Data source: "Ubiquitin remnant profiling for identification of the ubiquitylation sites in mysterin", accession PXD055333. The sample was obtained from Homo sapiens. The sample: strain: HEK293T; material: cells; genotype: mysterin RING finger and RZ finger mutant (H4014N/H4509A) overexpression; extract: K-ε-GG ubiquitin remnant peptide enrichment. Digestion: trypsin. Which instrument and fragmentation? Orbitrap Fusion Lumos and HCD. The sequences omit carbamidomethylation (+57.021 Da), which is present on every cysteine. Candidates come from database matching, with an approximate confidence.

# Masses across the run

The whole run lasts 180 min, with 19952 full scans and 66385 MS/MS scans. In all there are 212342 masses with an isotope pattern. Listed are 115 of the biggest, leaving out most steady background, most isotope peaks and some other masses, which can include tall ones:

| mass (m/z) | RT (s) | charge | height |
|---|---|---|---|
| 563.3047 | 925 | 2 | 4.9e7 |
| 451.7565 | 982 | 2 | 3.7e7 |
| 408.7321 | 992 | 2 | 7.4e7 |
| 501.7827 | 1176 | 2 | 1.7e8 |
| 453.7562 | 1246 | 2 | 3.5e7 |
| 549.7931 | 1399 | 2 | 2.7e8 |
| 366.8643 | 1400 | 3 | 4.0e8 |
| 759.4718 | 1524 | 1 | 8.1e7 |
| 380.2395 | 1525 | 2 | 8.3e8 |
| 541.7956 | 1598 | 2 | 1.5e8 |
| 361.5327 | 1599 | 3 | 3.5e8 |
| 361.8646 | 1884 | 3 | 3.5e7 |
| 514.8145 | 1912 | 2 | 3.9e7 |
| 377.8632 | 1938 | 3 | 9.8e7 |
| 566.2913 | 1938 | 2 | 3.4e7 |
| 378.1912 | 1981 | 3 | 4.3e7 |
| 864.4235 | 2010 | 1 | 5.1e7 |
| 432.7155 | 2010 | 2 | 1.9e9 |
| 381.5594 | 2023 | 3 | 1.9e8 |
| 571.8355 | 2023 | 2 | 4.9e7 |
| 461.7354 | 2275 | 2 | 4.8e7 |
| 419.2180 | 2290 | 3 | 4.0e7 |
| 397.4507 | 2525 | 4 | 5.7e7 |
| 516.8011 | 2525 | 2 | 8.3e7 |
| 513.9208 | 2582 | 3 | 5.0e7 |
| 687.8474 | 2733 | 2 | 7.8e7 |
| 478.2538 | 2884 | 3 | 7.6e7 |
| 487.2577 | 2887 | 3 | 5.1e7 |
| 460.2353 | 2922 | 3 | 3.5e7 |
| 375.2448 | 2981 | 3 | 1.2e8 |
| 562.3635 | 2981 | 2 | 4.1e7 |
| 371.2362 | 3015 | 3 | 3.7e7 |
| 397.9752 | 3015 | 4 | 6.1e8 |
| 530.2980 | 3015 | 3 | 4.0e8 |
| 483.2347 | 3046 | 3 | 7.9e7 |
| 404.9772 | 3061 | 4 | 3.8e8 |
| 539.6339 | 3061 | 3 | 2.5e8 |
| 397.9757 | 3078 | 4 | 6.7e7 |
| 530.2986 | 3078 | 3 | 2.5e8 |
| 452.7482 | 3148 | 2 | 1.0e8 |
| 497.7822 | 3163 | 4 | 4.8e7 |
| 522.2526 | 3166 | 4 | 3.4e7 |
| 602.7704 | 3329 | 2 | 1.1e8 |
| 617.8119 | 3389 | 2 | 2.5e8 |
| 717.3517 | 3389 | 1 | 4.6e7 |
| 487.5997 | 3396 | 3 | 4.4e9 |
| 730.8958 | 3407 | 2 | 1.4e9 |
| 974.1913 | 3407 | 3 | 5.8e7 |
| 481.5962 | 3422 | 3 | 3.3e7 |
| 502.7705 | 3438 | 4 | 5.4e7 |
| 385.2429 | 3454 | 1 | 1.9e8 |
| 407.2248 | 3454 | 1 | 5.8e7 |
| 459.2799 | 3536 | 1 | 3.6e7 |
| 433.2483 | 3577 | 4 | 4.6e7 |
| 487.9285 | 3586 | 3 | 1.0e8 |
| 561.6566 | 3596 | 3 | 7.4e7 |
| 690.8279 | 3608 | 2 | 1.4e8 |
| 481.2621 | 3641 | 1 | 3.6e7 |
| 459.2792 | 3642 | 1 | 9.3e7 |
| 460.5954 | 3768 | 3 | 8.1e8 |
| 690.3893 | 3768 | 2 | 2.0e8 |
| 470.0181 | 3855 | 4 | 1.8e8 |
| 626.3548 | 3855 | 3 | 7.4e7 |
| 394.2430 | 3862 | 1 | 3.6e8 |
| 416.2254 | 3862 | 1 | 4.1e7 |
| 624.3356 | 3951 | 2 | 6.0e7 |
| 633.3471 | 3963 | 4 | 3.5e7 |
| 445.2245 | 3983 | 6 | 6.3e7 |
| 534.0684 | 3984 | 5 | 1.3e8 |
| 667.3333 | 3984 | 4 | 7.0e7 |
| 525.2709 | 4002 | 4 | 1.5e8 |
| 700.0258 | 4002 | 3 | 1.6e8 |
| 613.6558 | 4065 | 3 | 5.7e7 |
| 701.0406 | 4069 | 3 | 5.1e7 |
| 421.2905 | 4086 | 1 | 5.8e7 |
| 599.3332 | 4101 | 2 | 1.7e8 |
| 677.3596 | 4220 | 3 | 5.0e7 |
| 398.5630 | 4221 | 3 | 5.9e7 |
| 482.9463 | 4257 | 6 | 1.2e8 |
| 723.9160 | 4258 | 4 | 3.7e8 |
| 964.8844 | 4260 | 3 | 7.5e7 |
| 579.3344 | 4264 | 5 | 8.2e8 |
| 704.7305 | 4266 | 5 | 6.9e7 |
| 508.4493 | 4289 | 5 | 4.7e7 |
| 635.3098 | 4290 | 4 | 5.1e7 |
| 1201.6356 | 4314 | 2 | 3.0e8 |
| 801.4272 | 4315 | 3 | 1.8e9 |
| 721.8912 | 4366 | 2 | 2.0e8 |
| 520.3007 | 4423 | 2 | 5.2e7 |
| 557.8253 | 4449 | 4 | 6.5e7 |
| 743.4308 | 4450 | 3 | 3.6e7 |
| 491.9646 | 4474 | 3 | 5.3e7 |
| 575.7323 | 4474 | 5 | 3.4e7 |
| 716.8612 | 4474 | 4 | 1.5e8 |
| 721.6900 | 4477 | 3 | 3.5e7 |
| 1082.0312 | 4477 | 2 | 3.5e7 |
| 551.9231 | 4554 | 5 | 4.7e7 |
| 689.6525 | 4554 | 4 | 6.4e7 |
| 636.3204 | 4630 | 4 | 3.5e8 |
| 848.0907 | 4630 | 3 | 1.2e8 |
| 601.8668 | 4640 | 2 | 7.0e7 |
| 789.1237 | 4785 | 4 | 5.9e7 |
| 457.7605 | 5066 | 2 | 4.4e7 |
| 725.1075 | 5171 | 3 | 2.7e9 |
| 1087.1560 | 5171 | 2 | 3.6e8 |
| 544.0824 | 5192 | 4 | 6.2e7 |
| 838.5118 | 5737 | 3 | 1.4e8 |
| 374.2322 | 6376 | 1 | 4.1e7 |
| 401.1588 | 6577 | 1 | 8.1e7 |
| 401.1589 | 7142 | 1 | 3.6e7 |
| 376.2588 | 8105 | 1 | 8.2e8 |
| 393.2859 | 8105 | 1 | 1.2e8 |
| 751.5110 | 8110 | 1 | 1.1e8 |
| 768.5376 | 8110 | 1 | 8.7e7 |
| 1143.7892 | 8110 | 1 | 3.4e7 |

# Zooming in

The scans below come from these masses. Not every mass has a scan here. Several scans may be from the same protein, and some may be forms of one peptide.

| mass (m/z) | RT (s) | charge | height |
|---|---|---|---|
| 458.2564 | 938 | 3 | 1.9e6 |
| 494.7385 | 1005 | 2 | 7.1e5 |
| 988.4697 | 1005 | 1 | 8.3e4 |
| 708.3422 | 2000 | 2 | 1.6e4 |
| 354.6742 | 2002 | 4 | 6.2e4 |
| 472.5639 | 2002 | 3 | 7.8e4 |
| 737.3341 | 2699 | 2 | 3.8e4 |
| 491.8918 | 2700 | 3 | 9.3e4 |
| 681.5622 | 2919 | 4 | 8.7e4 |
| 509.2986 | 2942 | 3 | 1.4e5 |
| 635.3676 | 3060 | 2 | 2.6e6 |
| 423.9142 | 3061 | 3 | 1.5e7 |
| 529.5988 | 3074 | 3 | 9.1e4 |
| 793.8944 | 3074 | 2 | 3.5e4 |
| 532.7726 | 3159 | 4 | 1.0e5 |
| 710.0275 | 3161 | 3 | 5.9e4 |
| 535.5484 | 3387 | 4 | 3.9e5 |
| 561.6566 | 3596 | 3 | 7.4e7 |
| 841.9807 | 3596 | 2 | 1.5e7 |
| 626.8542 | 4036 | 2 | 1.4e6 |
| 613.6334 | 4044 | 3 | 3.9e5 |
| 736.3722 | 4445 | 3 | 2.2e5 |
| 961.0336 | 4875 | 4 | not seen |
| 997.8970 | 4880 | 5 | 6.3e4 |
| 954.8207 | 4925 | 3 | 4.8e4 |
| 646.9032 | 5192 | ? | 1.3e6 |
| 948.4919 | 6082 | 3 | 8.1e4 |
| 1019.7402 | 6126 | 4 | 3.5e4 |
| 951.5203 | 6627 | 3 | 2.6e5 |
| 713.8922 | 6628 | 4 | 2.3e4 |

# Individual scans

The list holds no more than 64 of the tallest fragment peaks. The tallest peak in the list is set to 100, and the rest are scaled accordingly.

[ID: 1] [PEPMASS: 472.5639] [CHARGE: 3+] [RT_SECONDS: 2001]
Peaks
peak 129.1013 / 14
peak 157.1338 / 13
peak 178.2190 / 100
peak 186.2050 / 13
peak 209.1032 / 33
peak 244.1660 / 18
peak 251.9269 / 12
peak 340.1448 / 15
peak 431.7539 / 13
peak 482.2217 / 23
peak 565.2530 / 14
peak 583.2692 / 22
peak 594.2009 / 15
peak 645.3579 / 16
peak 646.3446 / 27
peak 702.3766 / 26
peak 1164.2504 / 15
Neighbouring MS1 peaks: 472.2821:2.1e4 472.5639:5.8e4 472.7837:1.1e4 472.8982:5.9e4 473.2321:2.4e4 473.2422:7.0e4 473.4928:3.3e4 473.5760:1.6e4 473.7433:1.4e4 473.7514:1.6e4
Top hit: AHMAATMEK(gg)SPK
Posterior probability: 99%
Source protein: Transmembrane protein 100 (TMEM100, Q9NV29)
Assignments:
- y2 +PK, 244.1660
- y5 +EK(gg)S, 702.3766
- b2 +AH, 209.1032
- b3 +M, 340.1448
- b5 +AA, 482.2217
- b6 +T, 583.2692
- y1-H2O, 129.1013
- b6-H2O, 565.2530

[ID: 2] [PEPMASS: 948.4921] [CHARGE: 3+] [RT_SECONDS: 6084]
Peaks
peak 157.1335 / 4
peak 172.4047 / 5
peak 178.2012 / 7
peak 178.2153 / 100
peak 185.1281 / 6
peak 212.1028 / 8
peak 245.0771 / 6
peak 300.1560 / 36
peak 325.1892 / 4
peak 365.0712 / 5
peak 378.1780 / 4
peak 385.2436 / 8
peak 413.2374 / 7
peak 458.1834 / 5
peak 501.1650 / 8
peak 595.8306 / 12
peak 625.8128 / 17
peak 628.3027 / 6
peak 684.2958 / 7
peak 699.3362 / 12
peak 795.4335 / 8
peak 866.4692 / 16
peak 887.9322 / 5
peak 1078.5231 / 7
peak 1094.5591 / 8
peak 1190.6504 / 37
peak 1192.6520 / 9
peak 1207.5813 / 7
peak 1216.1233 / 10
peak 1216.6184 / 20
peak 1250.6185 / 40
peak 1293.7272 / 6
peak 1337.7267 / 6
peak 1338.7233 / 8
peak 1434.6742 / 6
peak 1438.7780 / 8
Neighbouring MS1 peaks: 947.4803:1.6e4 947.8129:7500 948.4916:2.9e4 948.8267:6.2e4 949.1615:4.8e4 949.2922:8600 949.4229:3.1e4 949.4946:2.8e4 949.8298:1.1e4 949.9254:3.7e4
Top hit: ALDLPSSGEGLAFFTFPNIASATK(gg)FK
Posterior probability: 85%
Alternatives: ALDLPSSGEGLAFFTFPNIASATKFK(gg) (confidence 5%)
Source protein: Heme oxygenase 1 (HMOX1, P09601)
Assignments for the leading candidate:
- y6, 795.4335
- y7 +A, 866.4692
- y10 +PNI, 1190.6504
- y10 2+, 595.8306
- y11 +F, 1337.7267
- y12 +T, 1438.7780
- y22 2+, 1216.1233
- b2 +AL, 185.1281
- b3 +D, 300.1560
- b4 +L, 413.2374
- y22-NH3 2+, 1207.5813
- a2, 157.1335
- a4, 385.2436
- internal PNI, 325.1892
- y22 2+ iso1, 1216.6184
- y11 iso1, 1338.7233

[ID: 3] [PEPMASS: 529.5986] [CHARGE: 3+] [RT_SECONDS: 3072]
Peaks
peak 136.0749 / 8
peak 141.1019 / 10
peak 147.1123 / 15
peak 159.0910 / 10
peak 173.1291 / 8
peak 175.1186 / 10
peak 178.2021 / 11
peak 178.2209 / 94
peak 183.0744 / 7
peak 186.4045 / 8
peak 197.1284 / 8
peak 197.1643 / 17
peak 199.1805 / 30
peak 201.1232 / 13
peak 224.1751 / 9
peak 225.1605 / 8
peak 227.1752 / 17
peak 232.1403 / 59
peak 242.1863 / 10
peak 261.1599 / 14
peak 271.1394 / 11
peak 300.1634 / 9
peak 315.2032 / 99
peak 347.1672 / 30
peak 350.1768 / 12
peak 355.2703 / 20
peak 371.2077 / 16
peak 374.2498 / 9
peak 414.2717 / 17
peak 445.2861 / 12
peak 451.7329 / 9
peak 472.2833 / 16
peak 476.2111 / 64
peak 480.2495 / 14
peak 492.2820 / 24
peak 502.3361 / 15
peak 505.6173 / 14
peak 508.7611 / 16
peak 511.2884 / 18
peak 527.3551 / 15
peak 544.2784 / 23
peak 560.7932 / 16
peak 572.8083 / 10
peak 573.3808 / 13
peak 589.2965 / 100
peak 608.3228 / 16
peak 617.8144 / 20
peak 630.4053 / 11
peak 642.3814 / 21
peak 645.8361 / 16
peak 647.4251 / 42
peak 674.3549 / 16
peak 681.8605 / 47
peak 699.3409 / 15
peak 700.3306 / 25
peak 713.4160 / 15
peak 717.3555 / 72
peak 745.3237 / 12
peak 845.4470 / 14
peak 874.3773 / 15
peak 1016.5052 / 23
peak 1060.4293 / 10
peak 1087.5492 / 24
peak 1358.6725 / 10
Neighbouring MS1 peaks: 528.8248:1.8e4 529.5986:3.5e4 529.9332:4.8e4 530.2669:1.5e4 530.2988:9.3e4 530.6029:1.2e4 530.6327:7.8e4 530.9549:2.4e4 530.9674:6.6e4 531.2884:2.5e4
Top hit: WK(gg)NSDEADLVPAK
Posterior probability: 99%
Source protein: Chromobox protein homolog 1 (CBX1, P83916)
Assignments:
- y1 +K, 147.1123
- y3 +PA, 315.2032
- y4 +V, 414.2717
- y5 +L, 527.3551
- y6 +D, 642.3814
- y7 +A, 713.4160
- b5, 745.3237
- b6 +E, 874.3773
- b8 +AD, 1060.4293
- y2-NH3, 201.1232
- Imm-W, 159.0910

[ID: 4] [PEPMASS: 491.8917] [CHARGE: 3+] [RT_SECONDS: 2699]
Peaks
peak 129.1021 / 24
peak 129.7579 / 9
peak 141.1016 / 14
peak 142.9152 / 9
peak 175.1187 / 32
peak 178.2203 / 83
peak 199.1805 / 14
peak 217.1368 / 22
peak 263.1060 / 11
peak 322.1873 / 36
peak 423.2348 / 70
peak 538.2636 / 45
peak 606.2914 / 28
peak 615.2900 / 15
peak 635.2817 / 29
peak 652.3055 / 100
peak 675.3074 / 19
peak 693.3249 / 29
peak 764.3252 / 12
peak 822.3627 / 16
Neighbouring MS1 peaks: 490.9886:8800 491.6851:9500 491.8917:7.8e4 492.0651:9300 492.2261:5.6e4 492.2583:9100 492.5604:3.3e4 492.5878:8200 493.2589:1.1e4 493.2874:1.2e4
Top hit: K(gg)TFDSENDTFR
Posterior probability: 99%
Source protein: ER lumen protein-retaining receptor 3 (KDELR3, O43731)
Assignments:
- y1 +R, 175.1187
- y2 +F, 322.1873
- y3 +T, 423.2348
- y4 +D, 538.2636
- y5 +N, 652.3055
- b4, 606.2914
- b5 +S, 693.3249
- b6 +E, 822.3627
- y5-NH3, 635.2817
- y6-NH3, 764.3252
- b5-H2O, 675.3074

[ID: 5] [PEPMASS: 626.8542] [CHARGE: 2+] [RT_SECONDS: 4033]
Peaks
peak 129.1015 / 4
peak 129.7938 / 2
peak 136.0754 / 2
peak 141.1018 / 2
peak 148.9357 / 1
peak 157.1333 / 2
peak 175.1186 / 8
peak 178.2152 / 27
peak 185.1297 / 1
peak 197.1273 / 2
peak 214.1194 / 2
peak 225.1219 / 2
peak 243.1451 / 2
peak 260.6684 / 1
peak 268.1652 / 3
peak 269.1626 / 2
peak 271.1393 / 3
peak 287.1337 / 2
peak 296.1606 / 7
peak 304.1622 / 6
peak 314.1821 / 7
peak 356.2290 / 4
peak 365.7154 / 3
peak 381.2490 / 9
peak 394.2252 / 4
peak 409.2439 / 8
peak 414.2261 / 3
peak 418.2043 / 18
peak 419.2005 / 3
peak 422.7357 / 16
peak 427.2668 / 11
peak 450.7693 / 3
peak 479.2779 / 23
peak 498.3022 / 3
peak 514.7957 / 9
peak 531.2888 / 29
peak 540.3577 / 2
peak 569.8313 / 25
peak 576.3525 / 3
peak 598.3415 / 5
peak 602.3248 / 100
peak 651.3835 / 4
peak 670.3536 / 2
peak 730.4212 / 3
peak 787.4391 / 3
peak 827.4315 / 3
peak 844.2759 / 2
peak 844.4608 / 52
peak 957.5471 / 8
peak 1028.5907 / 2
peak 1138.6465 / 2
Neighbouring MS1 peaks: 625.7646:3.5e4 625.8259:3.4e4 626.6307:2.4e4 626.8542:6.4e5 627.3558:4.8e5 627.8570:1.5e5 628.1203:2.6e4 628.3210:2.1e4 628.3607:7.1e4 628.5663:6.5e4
Top hit: (pyro)-QLALK(gg)ALNER
Posterior probability: 99%
Source protein: Transmembrane protein 115 (TMEM115, Q12893)
Assignments:
- y1 +R, 175.1186
- y2 +E, 304.1622
- y3 +N, 418.2043
- y4 +L, 531.2888
- y5 +A, 602.3248
- y6 +K(gg), 844.4608
- y6 2+, 422.7357
- y7 +L, 957.5471
- y7 2+, 479.2779
- y8 +A, 1028.5907
- y8 2+, 514.7957
- b2 +(pyro)-QL, 225.1219
- b3 +A, 296.1606
- b4 +L, 409.2439
- b5 +K(gg), 651.3835
- y2-NH3, 287.1337
- y6-NH3, 827.4315
- y6-NH3 2+, 414.2261
- a2, 197.1273
- a3, 268.1652
- a4, 381.2490
- internal LA-CO, 157.1333
- internal LA, 185.1297
- internal K(gg)A, 314.1821
- internal LK(gg), 356.2290
- internal ALK(gg), 427.2668
- internal ALK(gg)A, 498.3022

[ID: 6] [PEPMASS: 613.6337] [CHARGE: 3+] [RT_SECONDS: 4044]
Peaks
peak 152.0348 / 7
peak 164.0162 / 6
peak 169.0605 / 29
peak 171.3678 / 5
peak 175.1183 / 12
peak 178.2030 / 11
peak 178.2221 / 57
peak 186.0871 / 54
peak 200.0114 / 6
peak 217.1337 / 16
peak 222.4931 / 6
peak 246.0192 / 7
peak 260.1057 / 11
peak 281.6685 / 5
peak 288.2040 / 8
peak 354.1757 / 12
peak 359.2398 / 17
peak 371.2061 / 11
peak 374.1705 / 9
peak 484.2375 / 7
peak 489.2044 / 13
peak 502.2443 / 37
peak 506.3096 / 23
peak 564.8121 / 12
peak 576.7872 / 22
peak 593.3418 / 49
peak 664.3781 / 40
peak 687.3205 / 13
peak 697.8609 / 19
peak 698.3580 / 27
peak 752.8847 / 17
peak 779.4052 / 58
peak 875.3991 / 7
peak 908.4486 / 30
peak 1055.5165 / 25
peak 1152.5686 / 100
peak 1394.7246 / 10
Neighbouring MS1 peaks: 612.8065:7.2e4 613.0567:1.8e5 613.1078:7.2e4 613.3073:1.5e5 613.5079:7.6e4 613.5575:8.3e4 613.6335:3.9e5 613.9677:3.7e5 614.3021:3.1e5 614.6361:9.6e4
Top hit: GQMQK(gg)PFEDASFALR
Posterior probability: 99%
Source protein: Peptidyl-prolyl cis-trans isomerase NIMA-interacting 1 (PIN1, Q13526)
Assignments:
- y1 +R, 175.1183
- y2 +L, 288.2040
- y3 +A, 359.2398
- y4 +F, 506.3096
- y5 +S, 593.3418
- y6 +A, 664.3781
- y7 +D, 779.4052
- y8 +E, 908.4486
- y9 +F, 1055.5165
- y10 +P, 1152.5686
- y10 2+, 576.7872
- y11 2+ +K(gg), 697.8609
- b2 +GQ, 186.0871
- b5 +MQK(gg), 687.3205
- y12-H2O 2+, 752.8847
- b2-NH3, 169.0605
- internal QM, 260.1057
- internal QK(gg), 371.2061
- internal PFE, 374.1705
- internal MQK(gg), 502.2443
- y11 2+ iso1, 698.3580

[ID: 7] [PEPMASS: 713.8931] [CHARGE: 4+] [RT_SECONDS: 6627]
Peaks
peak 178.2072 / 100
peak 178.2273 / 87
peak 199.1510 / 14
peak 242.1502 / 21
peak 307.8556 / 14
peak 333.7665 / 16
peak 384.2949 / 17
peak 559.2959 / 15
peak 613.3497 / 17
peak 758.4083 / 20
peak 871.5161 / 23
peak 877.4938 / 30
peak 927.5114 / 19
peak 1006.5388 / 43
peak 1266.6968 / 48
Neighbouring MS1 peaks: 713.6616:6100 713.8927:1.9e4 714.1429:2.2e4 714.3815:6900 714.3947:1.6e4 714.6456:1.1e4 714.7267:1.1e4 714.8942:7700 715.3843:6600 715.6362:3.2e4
Top hit: ILQQAGFIQFAQLQFLEAK(gg)ELFR
Posterior probability: 90%
Source protein: Transforming growth factor-beta receptor-associated protein 1 (TGFBRAP1, Q8WUH2)
Assignments:
- y6, 877.4938
- y7 +E, 1006.5388
- y9 +FL, 1266.6968
- y14 2+, 927.5114
- b7, 758.4083
- b8 +I, 871.5161

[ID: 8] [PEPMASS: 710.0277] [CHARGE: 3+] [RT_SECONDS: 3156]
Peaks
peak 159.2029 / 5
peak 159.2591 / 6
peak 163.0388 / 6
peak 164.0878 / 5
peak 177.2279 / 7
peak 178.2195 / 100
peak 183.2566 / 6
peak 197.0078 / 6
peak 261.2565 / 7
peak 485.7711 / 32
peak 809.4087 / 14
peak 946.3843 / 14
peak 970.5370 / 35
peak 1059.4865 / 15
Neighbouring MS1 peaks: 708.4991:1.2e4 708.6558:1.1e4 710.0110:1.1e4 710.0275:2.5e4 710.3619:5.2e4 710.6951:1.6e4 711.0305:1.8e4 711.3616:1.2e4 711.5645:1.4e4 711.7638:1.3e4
Top hit: WKNSDEADLVPAK(gg)EANVK
Posterior probability: 55%
Alternatives: something unlisted (confidence 45%)
Source protein: Chromobox protein homolog 1 (CBX1, P83916), if the peptide is right
Assignments:
- y8, 970.5370
- y8 2+, 485.7711
- b8, 946.3843
- b9 +L, 1059.4865

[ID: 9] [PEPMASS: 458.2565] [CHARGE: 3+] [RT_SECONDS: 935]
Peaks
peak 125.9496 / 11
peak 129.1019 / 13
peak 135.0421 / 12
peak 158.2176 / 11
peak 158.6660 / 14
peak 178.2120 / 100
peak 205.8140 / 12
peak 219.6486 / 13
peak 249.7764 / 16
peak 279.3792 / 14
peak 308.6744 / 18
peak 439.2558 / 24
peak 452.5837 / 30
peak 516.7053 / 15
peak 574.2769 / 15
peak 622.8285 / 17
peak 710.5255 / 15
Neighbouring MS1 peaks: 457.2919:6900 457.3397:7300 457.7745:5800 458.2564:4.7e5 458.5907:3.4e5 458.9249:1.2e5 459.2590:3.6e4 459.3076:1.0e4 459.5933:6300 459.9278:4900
Top hit: KKK(gg)EESEKPR
Posterior probability: 40%
Alternatives: KK(gg)KEESEKPR (confidence 35%); KKKEESEK(gg)PR (confidence 10%); something unlisted (confidence 15%)
Source protein: Chromobox protein homolog 1 (CBX1, P83916)
Assignments for the leading candidate:
- y5 2+, 308.6744
- y9 2+, 622.8285
- b2 2+ +KK, 129.1019
- precursor-NH3 3+, 452.5837

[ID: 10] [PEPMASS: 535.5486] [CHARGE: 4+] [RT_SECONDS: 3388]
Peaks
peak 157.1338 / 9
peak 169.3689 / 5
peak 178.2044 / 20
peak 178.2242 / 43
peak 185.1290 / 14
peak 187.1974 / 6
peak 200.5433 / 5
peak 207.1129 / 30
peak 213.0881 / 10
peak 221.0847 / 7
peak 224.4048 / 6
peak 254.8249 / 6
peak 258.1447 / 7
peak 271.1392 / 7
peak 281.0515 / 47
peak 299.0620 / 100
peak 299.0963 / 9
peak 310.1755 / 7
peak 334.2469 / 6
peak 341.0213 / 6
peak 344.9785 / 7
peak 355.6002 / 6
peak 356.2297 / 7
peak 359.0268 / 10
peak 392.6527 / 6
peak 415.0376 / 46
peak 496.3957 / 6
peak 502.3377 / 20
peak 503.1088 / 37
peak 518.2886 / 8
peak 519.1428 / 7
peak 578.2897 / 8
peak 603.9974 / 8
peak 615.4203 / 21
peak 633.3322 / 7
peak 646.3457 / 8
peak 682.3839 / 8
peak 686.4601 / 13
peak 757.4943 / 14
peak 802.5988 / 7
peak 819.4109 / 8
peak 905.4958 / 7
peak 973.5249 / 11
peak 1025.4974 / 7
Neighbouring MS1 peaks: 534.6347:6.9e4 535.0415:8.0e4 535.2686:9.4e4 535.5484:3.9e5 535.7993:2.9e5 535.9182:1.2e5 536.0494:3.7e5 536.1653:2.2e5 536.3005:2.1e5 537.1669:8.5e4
Top hit: LAQQMENRPSVQAALK(gg)LK
Posterior probability: 80%
Alternatives: LAQQMENRPSVQAALKLK(gg) (confidence 10%)
Source protein: Chromatin target of PRMT1 protein (CHTOP, Q9Y3Y2)
Assignments for the leading candidate:
- y3 +K(gg)LK, 502.3377
- y4 +L, 615.4203
- y5 +A, 686.4601
- y6 +A, 757.4943
- b2 +LA, 185.1290
- b10 2+, 578.2897
- y15-NH3 2+, 905.4958
- a2, 157.1338

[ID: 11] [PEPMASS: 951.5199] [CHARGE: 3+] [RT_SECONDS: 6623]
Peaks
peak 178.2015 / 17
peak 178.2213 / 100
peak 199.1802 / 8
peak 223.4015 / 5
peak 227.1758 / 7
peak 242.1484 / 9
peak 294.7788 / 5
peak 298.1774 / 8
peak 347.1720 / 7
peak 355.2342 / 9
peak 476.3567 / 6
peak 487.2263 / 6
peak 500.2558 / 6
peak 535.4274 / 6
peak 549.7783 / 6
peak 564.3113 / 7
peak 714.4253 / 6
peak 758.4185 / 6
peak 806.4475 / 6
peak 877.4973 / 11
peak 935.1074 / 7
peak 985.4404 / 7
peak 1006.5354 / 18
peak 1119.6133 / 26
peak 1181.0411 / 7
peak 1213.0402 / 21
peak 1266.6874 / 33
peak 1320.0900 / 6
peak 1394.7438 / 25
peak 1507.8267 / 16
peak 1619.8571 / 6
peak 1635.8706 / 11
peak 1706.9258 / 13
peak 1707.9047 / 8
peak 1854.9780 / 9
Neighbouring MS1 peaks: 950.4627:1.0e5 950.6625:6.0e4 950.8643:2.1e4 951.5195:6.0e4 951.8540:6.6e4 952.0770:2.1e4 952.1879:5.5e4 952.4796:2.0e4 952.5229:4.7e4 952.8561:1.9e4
Same neutral mass as scan 7, in a different charge state and at about the same time. The peaks in common include that scan's b7, y6, y7 and y9.
Top hit: ILQQAGFIQFAQLQFLEAK(gg)ELFR
Posterior probability: 99%
Source protein: Transforming growth factor-beta receptor-associated protein 1 (TGFBRAP1, Q8WUH2)
Assignments:
- y4, 564.3113
- y5 +K(gg), 806.4475
- y6 +A, 877.4973
- y7 +E, 1006.5354
- y8 +L, 1119.6133
- y9 +F, 1266.6874
- y10 +Q, 1394.7438
- y11 +L, 1507.8267
- y12 +Q, 1635.8706
- y13 +A, 1706.9258
- b2 +IL, 227.1758
- b3 +Q, 355.2342
- b7, 758.4185
- a2, 199.1802
- internal LQ, 242.1484
- internal QFA, 347.1720

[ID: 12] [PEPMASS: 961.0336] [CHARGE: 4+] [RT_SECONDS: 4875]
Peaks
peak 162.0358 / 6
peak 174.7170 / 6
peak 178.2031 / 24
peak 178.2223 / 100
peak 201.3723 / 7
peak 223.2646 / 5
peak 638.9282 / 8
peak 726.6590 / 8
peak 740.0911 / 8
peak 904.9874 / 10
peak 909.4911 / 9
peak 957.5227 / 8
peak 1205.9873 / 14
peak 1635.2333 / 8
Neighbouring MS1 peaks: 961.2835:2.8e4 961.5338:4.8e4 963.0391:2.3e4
Top hit: none found

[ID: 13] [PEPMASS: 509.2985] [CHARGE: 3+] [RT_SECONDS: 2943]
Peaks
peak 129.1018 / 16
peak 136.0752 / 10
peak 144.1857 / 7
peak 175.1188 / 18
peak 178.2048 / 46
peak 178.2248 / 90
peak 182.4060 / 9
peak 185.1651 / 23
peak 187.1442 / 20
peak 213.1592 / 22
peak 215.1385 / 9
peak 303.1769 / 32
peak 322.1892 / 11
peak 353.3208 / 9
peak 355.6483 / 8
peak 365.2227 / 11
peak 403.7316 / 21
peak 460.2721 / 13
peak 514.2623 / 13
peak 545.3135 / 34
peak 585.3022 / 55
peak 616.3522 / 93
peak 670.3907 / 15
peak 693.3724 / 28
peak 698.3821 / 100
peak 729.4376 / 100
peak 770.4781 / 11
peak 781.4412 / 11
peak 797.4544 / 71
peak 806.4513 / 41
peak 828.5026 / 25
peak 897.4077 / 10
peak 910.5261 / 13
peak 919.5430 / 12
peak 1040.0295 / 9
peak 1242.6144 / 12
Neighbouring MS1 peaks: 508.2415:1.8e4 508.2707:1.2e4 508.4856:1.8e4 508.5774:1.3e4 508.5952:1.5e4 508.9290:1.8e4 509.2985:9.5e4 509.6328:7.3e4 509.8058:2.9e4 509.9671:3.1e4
Top hit: RVEEALVLAK(gg)GAR
Posterior probability: 99%
Source protein: Transforming growth factor-beta receptor-associated protein 1 (TGFBRAP1, Q8WUH2)
Assignments:
- y1 +R, 175.1188
- y3 +GA, 303.1769
- y4 +K(gg), 545.3135
- y5 +A, 616.3522
- y6 +L, 729.4376
- y6 2+, 365.2227
- y7 +V, 828.5026
- b4, 514.2623
- b5 +A, 585.3022
- b6 +L, 698.3821
- b7 +V, 797.4544
- b8 +L, 910.5261
- a6, 670.3907
- internal LV-CO, 185.1651
- internal LV, 213.1592

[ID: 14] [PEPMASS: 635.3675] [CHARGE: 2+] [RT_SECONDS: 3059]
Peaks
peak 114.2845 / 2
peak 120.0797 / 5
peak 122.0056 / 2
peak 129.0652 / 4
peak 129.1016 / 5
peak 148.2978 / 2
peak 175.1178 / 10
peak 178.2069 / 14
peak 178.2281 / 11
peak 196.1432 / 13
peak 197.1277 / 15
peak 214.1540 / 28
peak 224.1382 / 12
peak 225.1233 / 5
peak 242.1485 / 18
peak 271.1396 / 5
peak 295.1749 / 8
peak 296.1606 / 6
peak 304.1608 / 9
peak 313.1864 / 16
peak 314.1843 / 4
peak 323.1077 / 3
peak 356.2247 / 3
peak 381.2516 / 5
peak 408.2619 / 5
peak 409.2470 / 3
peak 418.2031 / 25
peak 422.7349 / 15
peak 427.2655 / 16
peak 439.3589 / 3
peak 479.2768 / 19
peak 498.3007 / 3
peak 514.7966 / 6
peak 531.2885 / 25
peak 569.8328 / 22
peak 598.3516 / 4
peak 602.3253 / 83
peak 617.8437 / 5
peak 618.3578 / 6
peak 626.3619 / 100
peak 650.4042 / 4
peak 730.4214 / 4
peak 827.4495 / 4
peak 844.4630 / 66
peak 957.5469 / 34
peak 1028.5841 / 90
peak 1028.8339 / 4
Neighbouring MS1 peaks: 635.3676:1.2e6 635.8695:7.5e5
Compared with scan 5, this peptide measures about 17.03 Da heavier. Shared peaks include that scan's y4, y5, y6, y6 2+, y7, y7 2+, y8 and y8 2+. Shifted by that mass: scan 5's b2 to 242.1485, b3 to 313.1864.
Top hit: QLALK(gg)ALNER
Posterior probability: 99%
Source protein: Transmembrane protein 115 (TMEM115, Q12893)
Assignments:
- y1 +R, 175.1178
- y2 +E, 304.1608
- y3 +N, 418.2031
- y4 +L, 531.2885
- y5 +A, 602.3253
- y6 +K(gg), 844.4630
- y6 2+, 422.7349
- y7 +L, 957.5469
- y7 2+, 479.2768
- y8 +A, 1028.5841
- y8 2+, 514.7966
- b2 +QL, 242.1485
- b3 +A, 313.1864
- b2-H2O, 224.1382
- b2-NH3, 225.1233
- b3-H2O, 295.1749
- b3-NH3, 296.1606
- b4-H2O, 408.2619
- b4-NH3, 409.2470
- b5-H2O, 650.4042
- a2, 214.1540
- precursor-H2O 2+, 626.3619
- internal K(gg)A, 314.1843
- internal ALK(gg), 427.2655
- internal ALK(gg)A, 498.3007

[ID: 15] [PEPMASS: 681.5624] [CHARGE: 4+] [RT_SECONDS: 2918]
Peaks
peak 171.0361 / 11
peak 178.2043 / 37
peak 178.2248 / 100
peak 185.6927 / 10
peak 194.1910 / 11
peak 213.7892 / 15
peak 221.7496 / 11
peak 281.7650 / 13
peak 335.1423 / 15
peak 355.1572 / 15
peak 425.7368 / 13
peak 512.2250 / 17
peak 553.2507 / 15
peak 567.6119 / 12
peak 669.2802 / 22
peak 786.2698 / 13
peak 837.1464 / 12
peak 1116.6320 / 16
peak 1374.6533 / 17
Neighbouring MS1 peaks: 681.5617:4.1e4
Top hit: TACHQAPEQVQVLSSK(gg)SHQNNMD
Posterior probability: 60%
Alternatives: something unlisted (confidence 40%)
Source protein: Cholinephosphotransferase 1 (CHPT1, Q8WUD6), if the peptide is right
Assignments:
- y14 3+, 567.6119
- b6, 669.2802
- b6 2+, 335.1423
- b9 2+ +PEQ, 512.2250
- b10-NH3 2+, 553.2507

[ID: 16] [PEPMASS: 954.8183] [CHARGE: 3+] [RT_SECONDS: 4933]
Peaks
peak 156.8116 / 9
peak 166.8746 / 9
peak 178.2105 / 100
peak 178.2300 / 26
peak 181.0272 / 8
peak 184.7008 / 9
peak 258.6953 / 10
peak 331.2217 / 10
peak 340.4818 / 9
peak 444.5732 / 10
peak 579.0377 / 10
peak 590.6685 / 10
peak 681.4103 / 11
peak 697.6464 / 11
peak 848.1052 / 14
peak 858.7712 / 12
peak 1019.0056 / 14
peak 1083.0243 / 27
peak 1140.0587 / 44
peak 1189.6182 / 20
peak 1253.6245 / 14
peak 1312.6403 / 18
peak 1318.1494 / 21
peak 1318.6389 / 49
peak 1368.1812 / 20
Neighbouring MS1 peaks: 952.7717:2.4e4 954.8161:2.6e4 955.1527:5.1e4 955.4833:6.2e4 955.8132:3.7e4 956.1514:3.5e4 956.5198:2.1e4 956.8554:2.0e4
Top hit: KVEEVLEEEEEEYVVEK(gg)VLDRR
Posterior probability: 60%
Alternatives: something unlisted (confidence 40%)
Source protein: Chromobox protein homolog 1 (CBX1, P83916), if the peptide is right
Assignments:
- y2 +RR, 331.2217
- y16 2+, 1083.0243
- y19 2+ +EVL, 1253.6245
- y20 2+ +E, 1318.1494

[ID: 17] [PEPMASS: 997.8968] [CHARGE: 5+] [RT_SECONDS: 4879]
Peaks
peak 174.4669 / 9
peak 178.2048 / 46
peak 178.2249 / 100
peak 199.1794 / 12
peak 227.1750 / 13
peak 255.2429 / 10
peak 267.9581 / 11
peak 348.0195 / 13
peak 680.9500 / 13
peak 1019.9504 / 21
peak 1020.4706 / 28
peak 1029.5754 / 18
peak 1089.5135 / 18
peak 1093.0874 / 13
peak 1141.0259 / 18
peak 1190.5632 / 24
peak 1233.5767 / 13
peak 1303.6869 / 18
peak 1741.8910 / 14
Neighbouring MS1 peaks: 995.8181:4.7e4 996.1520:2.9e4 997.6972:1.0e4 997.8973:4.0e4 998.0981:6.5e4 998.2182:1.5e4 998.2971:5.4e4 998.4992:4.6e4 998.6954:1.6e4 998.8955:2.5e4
Top hit: unidentified

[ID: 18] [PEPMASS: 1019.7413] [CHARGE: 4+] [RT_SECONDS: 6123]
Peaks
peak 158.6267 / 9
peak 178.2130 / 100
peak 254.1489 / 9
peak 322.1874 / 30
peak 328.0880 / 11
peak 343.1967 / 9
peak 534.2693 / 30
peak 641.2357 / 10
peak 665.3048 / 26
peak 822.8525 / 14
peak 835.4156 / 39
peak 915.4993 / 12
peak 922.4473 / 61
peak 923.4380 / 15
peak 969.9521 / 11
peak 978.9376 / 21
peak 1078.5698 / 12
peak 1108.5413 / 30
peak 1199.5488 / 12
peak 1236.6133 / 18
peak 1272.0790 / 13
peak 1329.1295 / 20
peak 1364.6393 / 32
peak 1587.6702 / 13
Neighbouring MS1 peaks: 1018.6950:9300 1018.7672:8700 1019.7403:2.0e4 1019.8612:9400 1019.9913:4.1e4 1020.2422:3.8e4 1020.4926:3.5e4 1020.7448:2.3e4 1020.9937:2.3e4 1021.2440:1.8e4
Top hit: YTPQHMHCGAAFWGPITPQGTGFLAIQSVSGIMPDFR
Posterior probability: 90%
Source protein: Ribosome biogenesis protein BMS1 homolog (BMS1, Q14692)
Assignments:
- y2 +FR, 322.1874
- y4 +PD, 534.2693
- y5 +M, 665.3048
- y7 +GI, 835.4156
- y8 +S, 922.4473
- y10 +SV, 1108.5413
- y11 +Q, 1236.6133
- b13, 1587.6702
- b14 2+ +G, 822.8525
- b23 2+, 1272.0790

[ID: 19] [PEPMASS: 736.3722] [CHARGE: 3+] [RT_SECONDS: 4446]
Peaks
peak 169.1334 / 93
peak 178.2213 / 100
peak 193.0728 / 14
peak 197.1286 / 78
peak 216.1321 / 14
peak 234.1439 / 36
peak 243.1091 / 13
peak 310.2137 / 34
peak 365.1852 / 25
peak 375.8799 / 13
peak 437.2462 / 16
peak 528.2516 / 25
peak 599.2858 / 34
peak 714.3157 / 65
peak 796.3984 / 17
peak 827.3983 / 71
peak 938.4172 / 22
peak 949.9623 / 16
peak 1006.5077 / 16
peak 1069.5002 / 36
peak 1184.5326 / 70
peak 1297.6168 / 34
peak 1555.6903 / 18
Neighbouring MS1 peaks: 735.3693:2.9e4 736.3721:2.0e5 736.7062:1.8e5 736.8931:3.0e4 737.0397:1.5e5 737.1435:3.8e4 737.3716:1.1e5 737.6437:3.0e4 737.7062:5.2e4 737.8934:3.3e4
Top hit: PVLTK(gg)EQLDNQLDAYMSK
Posterior probability: 99%
Source protein: Chromatin target of PRMT1 protein (CHTOP, Q9Y3Y2)
Assignments:
- y2 +SK, 234.1439
- y3 +M, 365.1852
- y4 +Y, 528.2516
- y5 +A, 599.2858
- y6 +D, 714.3157
- y7 +L, 827.3983
- y9 +NQ, 1069.5002
- y10 +D, 1184.5326
- y11 +L, 1297.6168
- b2 +PV, 197.1286
- b3 +L, 310.2137
- y2-H2O, 216.1321
- y8-NH3, 938.4172
- b13-NH3 2+, 796.3984
- a2, 169.1334
- internal NQ, 243.1091

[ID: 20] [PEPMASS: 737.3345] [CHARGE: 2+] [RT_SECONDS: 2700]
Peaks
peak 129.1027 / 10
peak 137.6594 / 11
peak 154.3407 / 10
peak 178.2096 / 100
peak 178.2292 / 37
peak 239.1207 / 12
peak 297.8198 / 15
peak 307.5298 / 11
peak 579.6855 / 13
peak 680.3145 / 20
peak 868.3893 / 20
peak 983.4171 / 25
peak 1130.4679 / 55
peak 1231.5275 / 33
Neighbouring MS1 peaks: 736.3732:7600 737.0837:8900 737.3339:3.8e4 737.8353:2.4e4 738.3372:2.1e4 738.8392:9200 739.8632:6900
Top hit: K(gg)TFDSENDTFR
Posterior probability: 90%
Source protein: ER lumen protein-retaining receptor 3 (KDELR3, O43731)
Assignments:
- y7, 868.3893
- y8 +D, 983.4171
- y9 +F, 1130.4679
- y10 +T, 1231.5275

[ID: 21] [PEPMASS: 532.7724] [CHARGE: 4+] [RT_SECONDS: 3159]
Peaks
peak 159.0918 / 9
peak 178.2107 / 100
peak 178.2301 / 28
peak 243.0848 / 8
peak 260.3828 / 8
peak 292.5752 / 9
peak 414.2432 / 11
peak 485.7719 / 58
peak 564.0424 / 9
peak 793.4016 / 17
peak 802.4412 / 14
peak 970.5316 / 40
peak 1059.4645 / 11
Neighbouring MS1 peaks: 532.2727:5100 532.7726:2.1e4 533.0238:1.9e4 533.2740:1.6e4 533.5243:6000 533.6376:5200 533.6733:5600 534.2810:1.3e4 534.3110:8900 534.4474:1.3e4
Top hit: WKNSDEADLVPAK(gg)EANVK
Posterior probability: 55%
Alternatives: something unlisted (confidence 45%)
Source protein: Chromobox protein homolog 1 (CBX1, P83916), if the peptide is right
Assignments:
- y6, 802.4412
- y8 +PA, 970.5316
- y8 2+, 485.7719
- b9, 1059.4645
- Imm-W, 159.0918

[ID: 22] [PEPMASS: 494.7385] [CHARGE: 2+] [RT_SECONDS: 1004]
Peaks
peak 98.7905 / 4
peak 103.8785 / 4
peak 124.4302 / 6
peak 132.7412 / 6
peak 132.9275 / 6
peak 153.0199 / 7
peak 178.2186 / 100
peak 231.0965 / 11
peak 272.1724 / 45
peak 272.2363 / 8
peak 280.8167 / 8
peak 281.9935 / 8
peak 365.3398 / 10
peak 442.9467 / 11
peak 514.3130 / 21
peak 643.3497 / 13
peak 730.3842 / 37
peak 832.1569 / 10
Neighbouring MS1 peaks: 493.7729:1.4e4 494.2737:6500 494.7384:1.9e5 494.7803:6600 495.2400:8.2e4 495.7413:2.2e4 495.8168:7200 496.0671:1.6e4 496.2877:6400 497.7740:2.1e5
Top hit: EESEK(gg)PR
Posterior probability: 99%
Source protein: Chromobox protein homolog 1 (CBX1, P83916)
Assignments:
- y2 +PR, 272.1724
- y3 +K(gg), 514.3130
- y4 +E, 643.3497
- y5 +S, 730.3842
- a2, 231.0965

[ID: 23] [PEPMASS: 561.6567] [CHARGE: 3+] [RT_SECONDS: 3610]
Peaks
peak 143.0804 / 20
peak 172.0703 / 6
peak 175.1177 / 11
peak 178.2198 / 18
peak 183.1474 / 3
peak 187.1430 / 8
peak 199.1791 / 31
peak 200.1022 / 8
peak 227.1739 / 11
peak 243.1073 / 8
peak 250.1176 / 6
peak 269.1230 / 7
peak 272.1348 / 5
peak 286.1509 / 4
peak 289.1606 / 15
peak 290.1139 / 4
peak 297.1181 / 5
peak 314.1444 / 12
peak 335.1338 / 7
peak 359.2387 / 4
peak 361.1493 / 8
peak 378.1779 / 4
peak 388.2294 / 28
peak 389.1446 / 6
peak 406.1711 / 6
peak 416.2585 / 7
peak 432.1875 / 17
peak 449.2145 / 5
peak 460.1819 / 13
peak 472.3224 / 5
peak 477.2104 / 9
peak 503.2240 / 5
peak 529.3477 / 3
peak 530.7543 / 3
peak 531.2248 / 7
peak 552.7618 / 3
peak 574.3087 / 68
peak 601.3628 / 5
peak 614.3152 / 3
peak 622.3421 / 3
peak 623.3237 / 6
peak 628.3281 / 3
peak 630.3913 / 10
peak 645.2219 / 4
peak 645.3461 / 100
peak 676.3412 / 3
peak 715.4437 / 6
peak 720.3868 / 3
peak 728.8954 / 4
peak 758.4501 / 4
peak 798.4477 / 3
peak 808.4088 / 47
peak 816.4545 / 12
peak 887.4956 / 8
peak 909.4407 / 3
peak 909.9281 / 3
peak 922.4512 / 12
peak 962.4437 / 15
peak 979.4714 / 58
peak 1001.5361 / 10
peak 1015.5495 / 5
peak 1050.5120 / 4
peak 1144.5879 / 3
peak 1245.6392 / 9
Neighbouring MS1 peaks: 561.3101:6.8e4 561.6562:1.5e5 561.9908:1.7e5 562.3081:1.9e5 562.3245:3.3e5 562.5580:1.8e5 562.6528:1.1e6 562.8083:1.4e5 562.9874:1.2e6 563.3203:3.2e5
Top hit: LIVNK(gg)NAGETLLQR
Posterior probability: 99%
Source protein: BCL-6 corepressor-like protein 1 (BCORL1, Q5H9F3) (or a close relative)
Assignments:
- y1 +R, 175.1177
- y3 +LQ, 416.2585
- y4 +L, 529.3477
- y5 +T, 630.3913
- y7 +GE, 816.4545
- y8 +A, 887.4956
- y9 +N, 1001.5361
- y10 2+ +K(gg), 622.3421
- y12 2+ +VN, 728.8954
- b2 +LI, 227.1739
- y2-NH3, 286.1509
- y7-H2O, 798.4477
- y12-NH3 2+, 720.3868
- a2, 199.1791

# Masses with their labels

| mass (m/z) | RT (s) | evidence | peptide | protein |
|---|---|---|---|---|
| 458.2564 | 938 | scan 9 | KKK(gg)EESEKPR (site uncertain) | CBX1 |
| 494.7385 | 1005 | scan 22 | EESEK(gg)PR | CBX1 |
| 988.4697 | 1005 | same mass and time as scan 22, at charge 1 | EESEK(gg)PR | CBX1 |
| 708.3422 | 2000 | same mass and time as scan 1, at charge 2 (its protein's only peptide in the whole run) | AHMAATMEK(gg)SPK | TMEM100 (rests on one peptide) |
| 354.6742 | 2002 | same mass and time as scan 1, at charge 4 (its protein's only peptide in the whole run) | AHMAATMEK(gg)SPK | TMEM100 (rests on one peptide) |
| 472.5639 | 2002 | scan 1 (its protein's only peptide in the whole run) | AHMAATMEK(gg)SPK | TMEM100 (rests on one peptide) |
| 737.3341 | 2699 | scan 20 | K(gg)TFDSENDTFR | KDELR3 |
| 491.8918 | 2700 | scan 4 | K(gg)TFDSENDTFR | KDELR3 |
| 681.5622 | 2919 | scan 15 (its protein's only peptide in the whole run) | TACHQAPEQVQVLSSK(gg)SHQNNMD (uncertain) | CHPT1, if the peptide is right (rests on one peptide) |
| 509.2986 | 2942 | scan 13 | RVEEALVLAK(gg)GAR | TGFBRAP1 |
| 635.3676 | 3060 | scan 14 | QLALK(gg)ALNER | TMEM115 |
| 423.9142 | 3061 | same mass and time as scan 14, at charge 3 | QLALK(gg)ALNER | TMEM115 |
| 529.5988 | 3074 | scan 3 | WK(gg)NSDEADLVPAK | CBX1 |
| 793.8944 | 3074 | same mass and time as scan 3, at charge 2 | WK(gg)NSDEADLVPAK | CBX1 |
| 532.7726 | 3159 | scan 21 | WKNSDEADLVPAK(gg)EANVK (uncertain) | CBX1, if the peptide is right |
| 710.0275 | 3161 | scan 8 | WKNSDEADLVPAK(gg)EANVK (uncertain) | CBX1, if the peptide is right |
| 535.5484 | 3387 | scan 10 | LAQQMENRPSVQAALK(gg)LK (site uncertain) | CHTOP |
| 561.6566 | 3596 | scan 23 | LIVNK(gg)NAGETLLQR | BCORL1 (or a close relative) |
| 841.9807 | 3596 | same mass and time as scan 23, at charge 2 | LIVNK(gg)NAGETLLQR | BCORL1 (or a close relative) |
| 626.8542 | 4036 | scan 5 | (pyro)-QLALK(gg)ALNER | TMEM115 |
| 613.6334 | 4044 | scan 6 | GQMQK(gg)PFEDASFALR | PIN1 |
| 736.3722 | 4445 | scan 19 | PVLTK(gg)EQLDNQLDAYMSK | CHTOP |
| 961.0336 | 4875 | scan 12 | unknown | - |
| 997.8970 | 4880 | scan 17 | unknown | - |
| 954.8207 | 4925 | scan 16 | KVEEVLEEEEEEYVVEK(gg)VLDRR (uncertain) | CBX1, if the peptide is right |
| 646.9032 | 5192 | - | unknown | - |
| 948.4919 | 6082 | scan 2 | ALDLPSSGEGLAFFTFPNIASATK(gg)FK (site uncertain) | HMOX1 |
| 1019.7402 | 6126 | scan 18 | YTPQHMHCGAAFWGPITPQGTGFLAIQSVSGIMPDFR | BMS1 |
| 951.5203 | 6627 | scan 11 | ILQQAGFIQFAQLQFLEAK(gg)ELFR | TGFBRAP1 |
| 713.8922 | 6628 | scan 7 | ILQQAGFIQFAQLQFLEAK(gg)ELFR | TGFBRAP1 |

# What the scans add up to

- Scans 3, 9 and 22: 3 peptides of Chromobox protein homolog 1 (CBX1, P83916). These scans cover residues 102-111 and 138-150 of its 185 residues. Scans 8, 16 and 21 may belong here too.
- Scans 7, 11 and 13: 2 peptides of Transforming growth factor-beta receptor-associated protein 1 (TGFBRAP1, Q8WUH2). These scans cover residues 325-337 and 352-374 of its 860 residues.
- Scans 10 and 19: 2 peptides of Chromatin target of PRMT1 protein (CHTOP, Q9Y3Y2). These scans cover residues 55-72 and 209-226 of its 248 residues.